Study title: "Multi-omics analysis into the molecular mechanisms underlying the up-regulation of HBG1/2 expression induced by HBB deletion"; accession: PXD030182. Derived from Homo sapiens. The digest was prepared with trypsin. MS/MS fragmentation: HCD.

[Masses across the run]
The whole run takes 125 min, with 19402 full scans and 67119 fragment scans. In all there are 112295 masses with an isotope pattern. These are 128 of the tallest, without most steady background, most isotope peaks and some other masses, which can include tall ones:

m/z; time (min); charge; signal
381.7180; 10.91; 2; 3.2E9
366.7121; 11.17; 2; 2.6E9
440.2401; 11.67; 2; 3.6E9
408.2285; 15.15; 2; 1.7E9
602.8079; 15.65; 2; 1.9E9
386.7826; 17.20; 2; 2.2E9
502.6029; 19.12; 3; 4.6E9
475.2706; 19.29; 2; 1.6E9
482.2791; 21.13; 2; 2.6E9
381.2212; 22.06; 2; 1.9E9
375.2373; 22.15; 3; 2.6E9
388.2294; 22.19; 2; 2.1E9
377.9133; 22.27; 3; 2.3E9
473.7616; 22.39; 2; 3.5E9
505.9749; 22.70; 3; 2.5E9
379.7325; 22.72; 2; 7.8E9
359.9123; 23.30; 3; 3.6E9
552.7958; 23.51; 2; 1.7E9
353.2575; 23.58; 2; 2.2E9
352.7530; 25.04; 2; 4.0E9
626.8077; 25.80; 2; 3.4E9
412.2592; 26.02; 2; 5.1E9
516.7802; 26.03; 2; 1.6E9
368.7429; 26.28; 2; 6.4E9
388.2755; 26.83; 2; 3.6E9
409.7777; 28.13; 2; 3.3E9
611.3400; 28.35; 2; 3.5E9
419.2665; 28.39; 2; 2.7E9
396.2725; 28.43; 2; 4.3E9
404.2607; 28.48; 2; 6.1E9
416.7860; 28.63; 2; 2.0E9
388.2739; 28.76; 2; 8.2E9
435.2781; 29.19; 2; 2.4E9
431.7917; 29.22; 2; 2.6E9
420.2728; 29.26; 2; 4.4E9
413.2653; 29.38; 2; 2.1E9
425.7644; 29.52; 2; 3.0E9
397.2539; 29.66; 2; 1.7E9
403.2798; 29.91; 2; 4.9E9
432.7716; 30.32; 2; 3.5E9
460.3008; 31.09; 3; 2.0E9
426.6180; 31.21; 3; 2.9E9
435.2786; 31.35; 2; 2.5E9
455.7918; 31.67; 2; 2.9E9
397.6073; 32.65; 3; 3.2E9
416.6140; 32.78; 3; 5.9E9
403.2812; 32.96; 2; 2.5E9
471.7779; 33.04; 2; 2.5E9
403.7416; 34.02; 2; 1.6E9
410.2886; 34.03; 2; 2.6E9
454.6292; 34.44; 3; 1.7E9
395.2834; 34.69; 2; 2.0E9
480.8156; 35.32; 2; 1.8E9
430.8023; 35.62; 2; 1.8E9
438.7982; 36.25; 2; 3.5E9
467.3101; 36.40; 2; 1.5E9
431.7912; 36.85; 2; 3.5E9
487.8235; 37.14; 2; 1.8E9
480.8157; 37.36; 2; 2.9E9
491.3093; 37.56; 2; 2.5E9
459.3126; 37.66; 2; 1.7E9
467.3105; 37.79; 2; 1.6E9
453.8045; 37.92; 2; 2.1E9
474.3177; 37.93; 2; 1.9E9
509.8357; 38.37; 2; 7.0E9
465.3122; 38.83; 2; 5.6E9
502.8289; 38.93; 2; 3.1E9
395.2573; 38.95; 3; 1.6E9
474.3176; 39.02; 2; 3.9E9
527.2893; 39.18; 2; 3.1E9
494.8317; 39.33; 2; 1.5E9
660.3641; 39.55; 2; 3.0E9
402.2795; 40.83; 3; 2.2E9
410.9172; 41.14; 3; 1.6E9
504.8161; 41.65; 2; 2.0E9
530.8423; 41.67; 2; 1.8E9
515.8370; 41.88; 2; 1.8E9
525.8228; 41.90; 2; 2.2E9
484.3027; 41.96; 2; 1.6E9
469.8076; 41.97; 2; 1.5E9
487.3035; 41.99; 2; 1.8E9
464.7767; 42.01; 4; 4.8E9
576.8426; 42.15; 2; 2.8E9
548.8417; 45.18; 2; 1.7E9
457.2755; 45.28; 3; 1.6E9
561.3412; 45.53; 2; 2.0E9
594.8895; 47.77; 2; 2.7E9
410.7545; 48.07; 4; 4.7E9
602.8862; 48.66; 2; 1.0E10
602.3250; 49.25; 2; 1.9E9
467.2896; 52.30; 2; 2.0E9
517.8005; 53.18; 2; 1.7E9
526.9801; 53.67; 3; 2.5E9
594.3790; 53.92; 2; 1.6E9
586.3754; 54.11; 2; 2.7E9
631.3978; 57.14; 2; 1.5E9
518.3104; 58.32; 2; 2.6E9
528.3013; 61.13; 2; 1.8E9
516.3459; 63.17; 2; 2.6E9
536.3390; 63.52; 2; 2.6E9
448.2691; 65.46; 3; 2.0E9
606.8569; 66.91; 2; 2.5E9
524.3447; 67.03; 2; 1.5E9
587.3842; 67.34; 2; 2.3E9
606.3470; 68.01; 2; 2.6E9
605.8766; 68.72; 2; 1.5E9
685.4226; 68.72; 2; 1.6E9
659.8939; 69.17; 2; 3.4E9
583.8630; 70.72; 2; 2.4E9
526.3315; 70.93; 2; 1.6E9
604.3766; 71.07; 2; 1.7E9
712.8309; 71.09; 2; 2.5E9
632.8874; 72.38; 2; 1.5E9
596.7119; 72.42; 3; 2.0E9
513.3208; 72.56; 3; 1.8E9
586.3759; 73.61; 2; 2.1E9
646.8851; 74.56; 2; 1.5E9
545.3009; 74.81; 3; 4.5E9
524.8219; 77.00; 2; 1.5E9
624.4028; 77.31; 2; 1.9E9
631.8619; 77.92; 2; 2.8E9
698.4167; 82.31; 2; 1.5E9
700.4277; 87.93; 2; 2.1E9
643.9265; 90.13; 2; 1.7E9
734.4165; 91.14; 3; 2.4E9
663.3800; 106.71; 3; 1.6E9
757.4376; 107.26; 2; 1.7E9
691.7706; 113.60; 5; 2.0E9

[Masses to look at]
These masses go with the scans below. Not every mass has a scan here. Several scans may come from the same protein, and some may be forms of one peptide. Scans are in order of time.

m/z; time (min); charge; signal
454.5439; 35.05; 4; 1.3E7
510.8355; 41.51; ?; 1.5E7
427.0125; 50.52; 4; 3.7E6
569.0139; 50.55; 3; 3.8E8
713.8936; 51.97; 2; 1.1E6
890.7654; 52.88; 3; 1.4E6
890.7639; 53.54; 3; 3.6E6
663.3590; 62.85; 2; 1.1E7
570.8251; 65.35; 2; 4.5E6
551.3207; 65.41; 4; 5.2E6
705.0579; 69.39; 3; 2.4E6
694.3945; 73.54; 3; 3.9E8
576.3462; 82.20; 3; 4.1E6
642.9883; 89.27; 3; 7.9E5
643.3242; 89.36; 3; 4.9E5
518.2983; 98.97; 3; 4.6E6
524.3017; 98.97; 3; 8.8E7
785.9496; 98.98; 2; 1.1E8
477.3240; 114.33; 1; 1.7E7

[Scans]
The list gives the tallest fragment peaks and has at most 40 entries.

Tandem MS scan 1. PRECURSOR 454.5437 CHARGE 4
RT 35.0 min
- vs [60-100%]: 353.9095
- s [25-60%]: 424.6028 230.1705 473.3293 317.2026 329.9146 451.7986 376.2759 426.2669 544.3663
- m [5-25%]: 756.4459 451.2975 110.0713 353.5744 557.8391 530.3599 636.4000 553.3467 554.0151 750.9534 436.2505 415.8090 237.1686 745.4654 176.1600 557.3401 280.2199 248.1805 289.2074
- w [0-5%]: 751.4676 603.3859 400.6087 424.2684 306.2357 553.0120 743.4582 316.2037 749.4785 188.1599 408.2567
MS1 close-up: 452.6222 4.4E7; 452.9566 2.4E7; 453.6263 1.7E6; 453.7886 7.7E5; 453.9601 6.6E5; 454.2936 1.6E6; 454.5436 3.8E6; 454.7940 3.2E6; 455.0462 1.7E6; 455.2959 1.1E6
Peptide call: (+229.16)-K(+229.16)K(+229.16)DPN(+0.98)APK(+229.16)
How sure: 95%
Protein: High mobility group protein B2 (HMGB2, P26583) (or a close relative)
Peak labels:
intact tag: 230.1705
y2(2+): 237.1686
b3(3+): 353.9095
y1: 376.2759
b5(3+): 424.6028
y2: 473.3293
b3(2+): 530.3599
y3: 544.3663
b5(2+): 636.4000
y5: 756.4459

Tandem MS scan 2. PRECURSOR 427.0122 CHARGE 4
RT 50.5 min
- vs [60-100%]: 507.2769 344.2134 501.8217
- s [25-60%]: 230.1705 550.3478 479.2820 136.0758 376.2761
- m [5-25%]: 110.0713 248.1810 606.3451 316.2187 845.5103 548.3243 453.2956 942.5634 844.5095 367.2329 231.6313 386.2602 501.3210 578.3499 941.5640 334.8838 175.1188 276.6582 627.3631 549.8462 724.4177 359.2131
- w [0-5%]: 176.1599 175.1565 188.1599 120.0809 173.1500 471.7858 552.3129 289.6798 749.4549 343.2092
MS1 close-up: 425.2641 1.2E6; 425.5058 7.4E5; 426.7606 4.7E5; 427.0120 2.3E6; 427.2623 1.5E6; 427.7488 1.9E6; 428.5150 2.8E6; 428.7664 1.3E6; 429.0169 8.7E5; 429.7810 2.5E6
Peptide call: (+229.16)-NYVPPK(+229.16)GDK(+229.16)
How sure: 99%
Protein: High mobility group protein B2 (HMGB2, P26583)
Peak labels:
imm. Y: 136.0758
intact tag: 230.1705
a1: 316.2187
y5(3+): 334.8838
b1: 344.2134
y6(3+): 367.2329
y1: 376.2761
y4(2+): 453.2956
a2: 479.2820
y5(2+): 501.8217
b2: 507.2769
y3: 548.3243
y6(2+): 550.3478
a3: 578.3499
b3: 606.3451
internal-PK(+229.16)GD: 627.3631
internal-PPK(+229.16)GD: 724.4177

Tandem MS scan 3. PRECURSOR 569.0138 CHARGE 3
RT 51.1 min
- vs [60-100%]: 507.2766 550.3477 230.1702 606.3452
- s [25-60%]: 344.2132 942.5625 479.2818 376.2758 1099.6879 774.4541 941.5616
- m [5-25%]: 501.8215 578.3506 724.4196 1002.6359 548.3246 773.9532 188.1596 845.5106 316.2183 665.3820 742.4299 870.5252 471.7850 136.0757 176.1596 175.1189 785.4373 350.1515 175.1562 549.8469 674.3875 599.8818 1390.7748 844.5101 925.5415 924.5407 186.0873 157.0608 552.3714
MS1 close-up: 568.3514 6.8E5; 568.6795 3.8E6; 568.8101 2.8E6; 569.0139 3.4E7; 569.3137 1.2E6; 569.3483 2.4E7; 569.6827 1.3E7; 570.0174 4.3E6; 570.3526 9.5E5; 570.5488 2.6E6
Same neutral mass as scan 2, in a different charge state. Shared peaks include scan 2's b1, b2, b3, y1, y3, y5(2+) and y6(2+).
Peptide call: (+229.16)-NYVPPK(+229.16)GDK(+229.16)
How sure: 99%
Protein: High mobility group protein B2 (HMGB2, P26583)
Peak labels:
imm. Y: 136.0757
intact tag: 230.1702
a1: 316.2183
b1: 344.2132
y1: 376.2758
a2: 479.2818
y5(2+): 501.8215
b2: 507.2766
y3: 548.3246
y6(2+): 550.3477
internal-PPK(+229.16): 552.3714
a3: 578.3506
y7(2+): 599.8818
b3: 606.3452
b8(2+): 665.3820
internal-PPK(+229.16)GD: 724.4196
y5: 1002.6359
y6: 1099.6879

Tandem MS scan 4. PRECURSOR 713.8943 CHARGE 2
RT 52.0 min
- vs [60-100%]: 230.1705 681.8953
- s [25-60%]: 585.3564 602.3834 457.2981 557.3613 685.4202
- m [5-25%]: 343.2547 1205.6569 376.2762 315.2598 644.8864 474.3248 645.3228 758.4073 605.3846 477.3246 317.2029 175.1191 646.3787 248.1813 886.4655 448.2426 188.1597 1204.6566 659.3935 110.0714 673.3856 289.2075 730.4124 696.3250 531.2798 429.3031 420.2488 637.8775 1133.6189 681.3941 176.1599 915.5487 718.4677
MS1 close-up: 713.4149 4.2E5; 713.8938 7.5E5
Peptide call: (+229.16)-SMM(+15.99)NLQTK(+229.16)
How sure: 90%
Protein: DNA topoisomerase 1 (TOP1, P11387)
Peak labels:
intact tag: 230.1705
a1: 289.2075
b1: 317.2029
y1: 376.2762
a2: 420.2488
b2: 448.2426
y2: 477.3246
b3-CH4SO: 531.2798
y3: 605.3846
b4-CH4SO: 645.3228
prec-CH4SO(2+): 681.8953
y4: 718.4677
b5-CH4SO: 758.4073
b6-CH4SO: 886.4655
y6-CH4SO: 915.5487

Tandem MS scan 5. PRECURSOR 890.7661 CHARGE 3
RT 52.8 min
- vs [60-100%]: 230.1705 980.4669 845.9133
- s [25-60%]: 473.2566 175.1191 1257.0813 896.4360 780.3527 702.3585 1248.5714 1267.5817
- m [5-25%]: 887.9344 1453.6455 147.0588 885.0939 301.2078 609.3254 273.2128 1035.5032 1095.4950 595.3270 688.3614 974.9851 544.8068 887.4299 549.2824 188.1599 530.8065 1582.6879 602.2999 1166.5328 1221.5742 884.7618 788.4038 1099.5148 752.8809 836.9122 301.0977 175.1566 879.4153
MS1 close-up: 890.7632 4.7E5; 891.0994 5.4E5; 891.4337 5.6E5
Peptide call: [+229.1629]-AGN[+0.9840]EK[+229.1629]EEGETADTVGC[+71.0371]C[+71.0371]SLR
How sure: 90%
Protein: DNA topoisomerase 1 (TOP1, P11387)
Peak labels:
y1: 175.1191
intact tag: 230.1705
a1: 273.2128
b1: 301.2078
b3: 473.2566
b6(2+): 544.8068
y4: 549.2824
b4: 602.2999
b7(2+): 609.3254
b9(2+): 702.3585
b10(2+): 752.8809
y6: 780.3527
b11(2+): 788.4038
b12-H2O(2+): 836.9122
b12(2+): 845.9133
y7: 879.4153
prec-H2O(3+): 884.7618
prec-NH3(3+): 885.0939
b13-H2O(2+): 887.4299
b13-H2O(2+) M+1: 887.9344
b13(2+): 896.4360
y8: 980.4669
y9: 1095.4950
y17(2+): 1099.5148
y10: 1166.5328
y11: 1267.5817
y13: 1453.6455
y14: 1582.6879

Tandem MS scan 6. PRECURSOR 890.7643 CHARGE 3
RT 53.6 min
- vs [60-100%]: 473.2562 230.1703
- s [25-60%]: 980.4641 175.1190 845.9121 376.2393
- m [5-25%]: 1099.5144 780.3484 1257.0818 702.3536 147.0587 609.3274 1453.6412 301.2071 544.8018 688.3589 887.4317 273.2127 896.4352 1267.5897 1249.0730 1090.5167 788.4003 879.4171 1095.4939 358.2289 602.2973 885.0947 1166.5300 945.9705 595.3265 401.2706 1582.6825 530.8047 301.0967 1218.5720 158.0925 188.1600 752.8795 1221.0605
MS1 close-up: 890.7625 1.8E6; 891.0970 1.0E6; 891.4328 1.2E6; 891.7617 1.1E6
Same precursor as scan 5. Shared peaks include scan 5's y6, y7, y8, y9, y10, y13, y14 and y17(2+).
Peptide call: [+229.1629]-AGN[+0.9840]EK[+229.1629]EEGETADTVGC[+71.0371]C[+71.0371]SLR
How sure: 90%
Protein: DNA topoisomerase 1 (TOP1, P11387)
Peak labels:
y1-NH3: 158.0925
y1: 175.1190
intact tag: 230.1703
a1: 273.2127
b1: 301.2071
b2: 358.2289
b3: 473.2562
b6(2+): 544.8018
b4: 602.2973
b7(2+): 609.3274
b9(2+): 702.3536
b10(2+): 752.8795
y6: 780.3484
b11(2+): 788.4003
b12(2+): 845.9121
y7: 879.4171
prec-NH3(3+): 885.0947
b13-H2O(2+): 887.4317
b13(2+): 896.4352
b14(2+): 945.9705
y8: 980.4641
y17-H2O(2+): 1090.5167
y9: 1095.4939
y17(2+): 1099.5144
y10: 1166.5300
y13: 1453.6412
y14: 1582.6825

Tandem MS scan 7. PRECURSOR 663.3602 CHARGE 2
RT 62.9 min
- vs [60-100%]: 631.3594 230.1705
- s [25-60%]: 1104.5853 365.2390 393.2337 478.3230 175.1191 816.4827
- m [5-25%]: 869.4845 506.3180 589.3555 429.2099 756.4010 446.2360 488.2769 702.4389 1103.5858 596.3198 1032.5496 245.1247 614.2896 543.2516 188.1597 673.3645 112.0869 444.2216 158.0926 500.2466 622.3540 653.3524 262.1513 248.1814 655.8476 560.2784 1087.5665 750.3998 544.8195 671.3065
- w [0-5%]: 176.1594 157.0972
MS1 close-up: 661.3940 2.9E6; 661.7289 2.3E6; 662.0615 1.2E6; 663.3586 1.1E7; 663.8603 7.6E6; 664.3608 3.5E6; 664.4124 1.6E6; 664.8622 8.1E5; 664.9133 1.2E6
Peptide call: (+229.16)-YIM(+15.99)LNPSSR
How sure: 99%
Protein: DNA topoisomerase 1 (TOP1, P11387)
Peak labels:
imm. R-NH3: 112.0869
y1-NH3: 158.0926
y1: 175.1191
intact tag: 230.1705
y2-NH3: 245.1247
y2: 262.1513
a1: 365.2390
b1: 393.2337
y4-NH3: 429.2099
y4: 446.2360
a2: 478.3230
b2: 506.3180
y5-NH3: 543.2516
y5: 560.2784
b3-CH4SO: 589.3555
prec-CH4SO(2+): 631.3594
b3: 653.3524
y6: 673.3645
b4-CH4SO: 702.4389
y7-CH4SO: 756.4010
b5-CH4SO: 816.4827
y8-CH4SO: 869.4845

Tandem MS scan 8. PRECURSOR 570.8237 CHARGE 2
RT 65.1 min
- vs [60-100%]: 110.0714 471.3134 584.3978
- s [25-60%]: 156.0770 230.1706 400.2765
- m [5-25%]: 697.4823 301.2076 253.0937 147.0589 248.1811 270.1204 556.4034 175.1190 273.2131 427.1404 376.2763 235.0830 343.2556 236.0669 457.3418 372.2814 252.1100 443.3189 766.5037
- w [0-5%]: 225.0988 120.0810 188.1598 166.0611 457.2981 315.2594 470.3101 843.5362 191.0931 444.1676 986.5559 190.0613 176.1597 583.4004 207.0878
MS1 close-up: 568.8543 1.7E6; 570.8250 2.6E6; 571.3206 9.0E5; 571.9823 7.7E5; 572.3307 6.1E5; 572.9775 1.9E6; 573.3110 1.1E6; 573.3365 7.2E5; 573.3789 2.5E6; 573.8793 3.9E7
Peptide call: [+229.1629]-AVAILC[+71.0371]NH
How sure: 90%
Protein: DNA topoisomerase 1 (TOP1, P11387)
Peak labels:
imm. H: 110.0714
y1: 156.0770
intact tag: 230.1706
y2-H2O: 252.1100
y2-NH3: 253.0937
y2: 270.1204
a1: 273.2131
b1: 301.2076
a2: 372.2814
b2: 400.2765
y3-NH3: 427.1404
a3: 443.3189
y3: 444.1676
b3: 471.3134
a4: 556.4034
b4: 584.3978
b5: 697.4823

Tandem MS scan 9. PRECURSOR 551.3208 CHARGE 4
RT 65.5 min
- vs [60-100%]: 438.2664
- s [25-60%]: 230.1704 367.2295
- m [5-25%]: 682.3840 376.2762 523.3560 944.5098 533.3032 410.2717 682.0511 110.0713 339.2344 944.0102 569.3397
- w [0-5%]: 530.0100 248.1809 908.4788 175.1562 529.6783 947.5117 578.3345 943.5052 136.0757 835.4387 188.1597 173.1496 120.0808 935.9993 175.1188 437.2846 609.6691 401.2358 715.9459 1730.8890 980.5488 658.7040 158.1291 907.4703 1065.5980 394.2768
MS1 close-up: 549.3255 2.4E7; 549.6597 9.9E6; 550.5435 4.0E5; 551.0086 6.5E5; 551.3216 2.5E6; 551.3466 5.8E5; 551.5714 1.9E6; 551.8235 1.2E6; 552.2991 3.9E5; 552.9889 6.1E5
Peptide call: (+229.16)-SK(+229.16)FEDMAK(+229.16)SDK(+229.16)
How sure: 90%
Protein: High mobility group protein B2 (HMGB2, P26583)
Peak labels:
imm. F: 120.0808
intact tag: 230.1704
y1: 376.2762
b5(2+): 533.3032
y6(2+): 569.3397
y3: 578.3345
b10(3+): 609.6691
b5: 1065.5980

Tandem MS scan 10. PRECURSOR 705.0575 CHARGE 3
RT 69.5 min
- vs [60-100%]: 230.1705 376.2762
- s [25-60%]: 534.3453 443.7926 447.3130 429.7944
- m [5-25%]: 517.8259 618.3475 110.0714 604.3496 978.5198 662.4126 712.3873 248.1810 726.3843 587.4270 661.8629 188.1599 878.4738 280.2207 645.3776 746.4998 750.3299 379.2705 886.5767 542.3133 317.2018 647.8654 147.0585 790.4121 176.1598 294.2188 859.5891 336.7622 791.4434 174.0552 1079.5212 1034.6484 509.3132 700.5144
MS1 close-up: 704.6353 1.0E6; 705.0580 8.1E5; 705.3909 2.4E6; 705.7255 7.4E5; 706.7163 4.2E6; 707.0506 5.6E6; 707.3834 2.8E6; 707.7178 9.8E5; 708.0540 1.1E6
Peptide call: (+229.16)-K(+229.16)LGEMW(+31.99)SEQSAK(+229.16)
How sure: 90%
Protein: High mobility group protein B2 (HMGB2, P26583)
Peak labels:
intact tag: 230.1705
b1(2+): 294.2188
y1: 376.2762
b3(2+): 379.2705
b4(2+): 443.7926
y2: 447.3130
b5(2+): 509.3132
y3: 534.3453
b1: 587.4270
b6(2+): 618.3475
y4-NH3: 645.3776
b7(2+): 661.8629
b2: 700.5144
b8(2+): 726.3843
b9(2+): 790.4121
y5: 791.4434
y6: 878.4738
b4: 886.5767
y7-NH3: 1079.5212

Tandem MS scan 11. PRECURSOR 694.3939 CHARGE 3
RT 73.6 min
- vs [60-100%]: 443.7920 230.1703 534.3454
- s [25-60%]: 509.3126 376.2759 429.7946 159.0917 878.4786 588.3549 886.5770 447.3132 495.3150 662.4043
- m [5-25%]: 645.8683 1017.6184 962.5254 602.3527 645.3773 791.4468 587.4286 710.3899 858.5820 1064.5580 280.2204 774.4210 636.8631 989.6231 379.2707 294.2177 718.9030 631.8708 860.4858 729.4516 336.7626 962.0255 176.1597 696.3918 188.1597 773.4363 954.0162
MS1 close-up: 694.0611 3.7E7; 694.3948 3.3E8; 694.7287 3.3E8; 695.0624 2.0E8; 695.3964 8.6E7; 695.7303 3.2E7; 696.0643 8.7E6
Relative to scan 10, the neutral mass is about 31.99 Da lighter. Shared peaks include that scan's b4, b4(2+), b5(2+), y1, y2, y3, y5 and y6. Moved by the same mass, divided by the ion's charge: scan 10's b6(2+) to 602.3527, b7(2+) to 645.8683, b8(2+) to 710.3899, b9(2+) to 774.4210.
Peptide call: (+229.16)-K(+229.16)LGEMWSEQSAK(+229.16)
How sure: 99%
Protein: High mobility group protein B2 (HMGB2, P26583)
Peak labels:
imm. W: 159.0917
intact tag: 230.1703
b1(2+): 294.2177
y1: 376.2759
b3(2+): 379.2707
b4(2+): 443.7920
y2: 447.3132
b5(2+): 509.3126
y3: 534.3454
b1: 587.4286
b6(2+): 602.3527
b7-H2O(2+): 636.8631
y4-NH3: 645.3773
b7(2+): 645.8683
y4: 662.4043
b8(2+): 710.3899
y5-H2O: 773.4363
b9(2+): 774.4210
y5: 791.4468
a4: 858.5820
y6: 878.4786
b4: 886.5770
a5: 989.6231
b5: 1017.6184
y7: 1064.5580

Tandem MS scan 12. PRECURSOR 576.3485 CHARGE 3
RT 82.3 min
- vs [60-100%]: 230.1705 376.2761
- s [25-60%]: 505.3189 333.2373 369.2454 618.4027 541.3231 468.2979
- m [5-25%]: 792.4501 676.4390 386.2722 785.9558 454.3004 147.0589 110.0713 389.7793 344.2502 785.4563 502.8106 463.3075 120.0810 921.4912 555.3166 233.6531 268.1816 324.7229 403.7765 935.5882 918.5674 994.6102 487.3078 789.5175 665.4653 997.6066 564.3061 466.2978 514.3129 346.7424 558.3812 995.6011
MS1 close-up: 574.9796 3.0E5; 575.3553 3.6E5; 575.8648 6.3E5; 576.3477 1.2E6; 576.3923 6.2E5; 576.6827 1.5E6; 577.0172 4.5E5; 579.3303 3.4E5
Peptide call: [+229.1629]-RPPILEC[+71.0371]LEK[+229.1629]
How sure: 90%
Protein: Remodeling and spacing factor 1 (RSF1, Q96T23)
Peak labels:
intact tag: 230.1705
b2-NH3(2+): 233.6531
y1: 376.2761
b1: 386.2722
b5(2+): 403.7765
b2-NH3: 466.2978
b6(2+): 468.2979
y2-H2O: 487.3078
y2: 505.3189
b7(2+): 555.3166
y3: 618.4027
b4-NH3: 676.4390
b5-NH3: 789.5175
y4: 792.4501
b6-NH3: 918.5674
y5: 921.4912
b6: 935.5882

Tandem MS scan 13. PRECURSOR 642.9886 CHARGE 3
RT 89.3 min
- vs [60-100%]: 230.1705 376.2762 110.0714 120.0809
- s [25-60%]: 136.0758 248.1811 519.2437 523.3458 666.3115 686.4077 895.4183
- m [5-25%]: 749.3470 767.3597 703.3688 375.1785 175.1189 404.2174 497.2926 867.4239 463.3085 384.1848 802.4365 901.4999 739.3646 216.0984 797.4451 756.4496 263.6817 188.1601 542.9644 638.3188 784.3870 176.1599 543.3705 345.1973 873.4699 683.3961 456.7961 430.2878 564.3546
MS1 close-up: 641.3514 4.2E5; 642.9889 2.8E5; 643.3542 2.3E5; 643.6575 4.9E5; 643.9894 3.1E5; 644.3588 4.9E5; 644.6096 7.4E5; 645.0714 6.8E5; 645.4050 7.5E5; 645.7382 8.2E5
Peptide call: [+229.1629]-C[+71.0371]DFTQMSQYFK[+229.1629]
How sure: 90%
Protein: DNA topoisomerase 1 (TOP1, P11387)
Peak labels:
imm. F: 120.0809
imm. Y: 136.0758
internal-SQ: 216.0984
intact tag: 230.1705
y1: 376.2762
b1: 404.2174
b2: 519.2437
y2: 523.3458
a3: 638.3188
b3: 666.3115
y3: 686.4077
a4: 739.3646
b4-H2O: 749.3470
b4: 767.3597
y4-NH3: 797.4451
a5: 867.4239
b5: 895.4183
y5: 901.4999

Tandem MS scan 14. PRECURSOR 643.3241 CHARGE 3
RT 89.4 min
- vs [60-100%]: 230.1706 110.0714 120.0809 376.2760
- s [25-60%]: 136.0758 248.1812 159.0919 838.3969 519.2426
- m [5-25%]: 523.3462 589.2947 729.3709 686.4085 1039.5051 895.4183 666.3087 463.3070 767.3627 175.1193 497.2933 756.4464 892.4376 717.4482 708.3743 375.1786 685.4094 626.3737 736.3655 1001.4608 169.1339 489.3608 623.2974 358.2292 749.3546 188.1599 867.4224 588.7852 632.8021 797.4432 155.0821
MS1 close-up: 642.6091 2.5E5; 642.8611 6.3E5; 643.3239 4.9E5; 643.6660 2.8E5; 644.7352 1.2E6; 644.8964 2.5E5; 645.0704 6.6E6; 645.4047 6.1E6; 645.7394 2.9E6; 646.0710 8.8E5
Peptide call: [+229.1629]-C[+71.0371]DFTQMSQYFK[+229.1629] at M+1
How sure: 90%
Protein: DNA topoisomerase 1 (TOP1, P11387)
Peak labels:
imm. F: 120.0809
imm. Y: 136.0758
intact tag: 230.1706
y1: 376.2760
b2: 519.2426
y2: 523.3462
b3: 666.3087
y3: 686.4085
b4-H2O: 749.3546
b4: 767.3627
y4-NH3: 797.4432
a5: 867.4224
b5: 895.4183

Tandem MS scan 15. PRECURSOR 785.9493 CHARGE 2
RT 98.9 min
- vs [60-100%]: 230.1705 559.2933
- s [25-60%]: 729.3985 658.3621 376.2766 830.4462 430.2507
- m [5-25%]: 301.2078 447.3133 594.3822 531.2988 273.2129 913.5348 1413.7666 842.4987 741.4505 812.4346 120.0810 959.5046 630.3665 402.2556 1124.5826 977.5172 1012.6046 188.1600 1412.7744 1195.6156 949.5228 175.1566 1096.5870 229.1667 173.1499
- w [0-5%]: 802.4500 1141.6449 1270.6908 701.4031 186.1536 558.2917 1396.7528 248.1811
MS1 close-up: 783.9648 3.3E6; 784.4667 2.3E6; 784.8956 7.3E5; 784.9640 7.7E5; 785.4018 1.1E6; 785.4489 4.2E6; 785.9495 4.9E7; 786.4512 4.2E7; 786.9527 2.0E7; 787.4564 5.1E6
Peptide call: (+229.16)-AEEVATFFAK(+229.16)
How sure: 99%
Protein: DNA topoisomerase 1 (TOP1, P11387)
Peak labels:
imm. F: 120.0810
intact tag: 230.1705
a1: 273.2129
b1: 301.2078
y1: 376.2766
a2: 402.2556
b2: 430.2507
y2: 447.3133
a3: 531.2988
b3: 559.2933
y3: 594.3822
a4: 630.3665
b4: 658.3621
a5: 701.4031
b5: 729.3985
y4: 741.4505
a6: 802.4500
b6-H2O: 812.4346
b6: 830.4462
y5: 842.4987
y6: 913.5348
a7: 949.5228
b7-H2O: 959.5046
b7: 977.5172
y7: 1012.6046
a8: 1096.5870
b8: 1124.5826
y8: 1141.6449
b9: 1195.6156
y9: 1270.6908

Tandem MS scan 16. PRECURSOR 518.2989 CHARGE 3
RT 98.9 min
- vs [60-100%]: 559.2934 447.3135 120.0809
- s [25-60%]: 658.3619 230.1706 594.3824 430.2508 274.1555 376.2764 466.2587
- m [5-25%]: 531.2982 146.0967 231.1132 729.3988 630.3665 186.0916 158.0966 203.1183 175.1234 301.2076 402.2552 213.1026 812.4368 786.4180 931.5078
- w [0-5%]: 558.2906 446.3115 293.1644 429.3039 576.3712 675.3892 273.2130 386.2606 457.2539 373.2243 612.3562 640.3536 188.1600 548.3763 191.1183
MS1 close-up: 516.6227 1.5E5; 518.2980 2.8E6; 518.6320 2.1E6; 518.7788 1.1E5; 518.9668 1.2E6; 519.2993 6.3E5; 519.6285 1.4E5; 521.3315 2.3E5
Relative to scan 15, the neutral mass is about 18.01 Da lighter. Recurring here: that scan's b1, b2, b3, b4, b5, y1, y2 and y3. Shifted by that mass: that scan's b6 to 812.4368.
Peptide call: (+229.16)-AEEVAT(-18.01)FFAK(+229.16)
How sure: 90%
Protein: DNA topoisomerase 1 (TOP1, P11387)
Peak labels:
imm. F: 120.0809
internal-T(-18.01)F-CO: 203.1183
internal-T(-18.01)F-H2O: 213.1026
intact tag: 230.1706
internal-T(-18.01)F: 231.1132
a1: 273.2130
b1: 301.2076
y1: 376.2764
a2: 402.2552
y2-H2O: 429.3039
b2: 430.2508
y2: 447.3135
a3: 531.2982
b3: 559.2934
y3-H2O: 576.3712
y3: 594.3824
a4: 630.3665
b4-H2O: 640.3536
b4: 658.3619
b5: 729.3988
b6: 812.4368

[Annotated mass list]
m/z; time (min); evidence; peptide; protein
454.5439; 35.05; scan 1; (+229.16)-K(+229.16)K(+229.16)DPN(+0.98)APK(+229.16); HMGB2 (or a close relative)
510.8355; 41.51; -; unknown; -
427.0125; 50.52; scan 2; (+229.16)-NYVPPK(+229.16)GDK(+229.16); HMGB2
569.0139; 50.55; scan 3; (+229.16)-NYVPPK(+229.16)GDK(+229.16); HMGB2
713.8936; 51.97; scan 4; (+229.16)-SMM(+15.99)NLQTK(+229.16); TOP1
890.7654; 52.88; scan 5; [+229.1629]-AGN[+0.9840]EK[+229.1629]EEGETADTVGC[+71.0371]C[+71.0371]SLR; TOP1
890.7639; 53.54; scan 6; [+229.1629]-AGN[+0.9840]EK[+229.1629]EEGETADTVGC[+71.0371]C[+71.0371]SLR; TOP1
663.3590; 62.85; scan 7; (+229.16)-YIM(+15.99)LNPSSR; TOP1
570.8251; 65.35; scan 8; [+229.1629]-AVAILC[+71.0371]NH; TOP1
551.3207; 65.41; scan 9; (+229.16)-SK(+229.16)FEDMAK(+229.16)SDK(+229.16); HMGB2
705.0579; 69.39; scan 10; (+229.16)-K(+229.16)LGEMW(+31.99)SEQSAK(+229.16); HMGB2
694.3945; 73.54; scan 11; (+229.16)-K(+229.16)LGEMWSEQSAK(+229.16); HMGB2
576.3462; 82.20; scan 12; [+229.1629]-RPPILEC[+71.0371]LEK[+229.1629]; RSF1
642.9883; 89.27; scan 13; [+229.1629]-C[+71.0371]DFTQMSQYFK[+229.1629]; TOP1
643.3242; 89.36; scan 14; [+229.1629]-C[+71.0371]DFTQMSQYFK[+229.1629] at M+1; TOP1
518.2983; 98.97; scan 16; (+229.16)-AEEVAT(-18.01)FFAK(+229.16); TOP1
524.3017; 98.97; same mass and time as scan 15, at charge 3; (+229.16)-AEEVATFFAK(+229.16); TOP1
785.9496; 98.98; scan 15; (+229.16)-AEEVATFFAK(+229.16); TOP1
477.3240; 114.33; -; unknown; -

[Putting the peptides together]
- Scans 1, 2, 3, 9, 10 and 11: 4 peptides of High mobility group protein B2 (HMGB2, P26583). These scans cover residues 58-68, 77-85, 89-96 and 128-139 of its 209 residues. 1 of the peptides could also come from a close relative.
- Scans 4, 5, 6, 7, 8, 13, 14, 15 and 16: 6 peptides of DNA topoisomerase 1 (TOP1, P11387). These scans cover residues 253-262, 300-310, 426-434, 489-508, 625-632 and 643-650 of its 765 residues.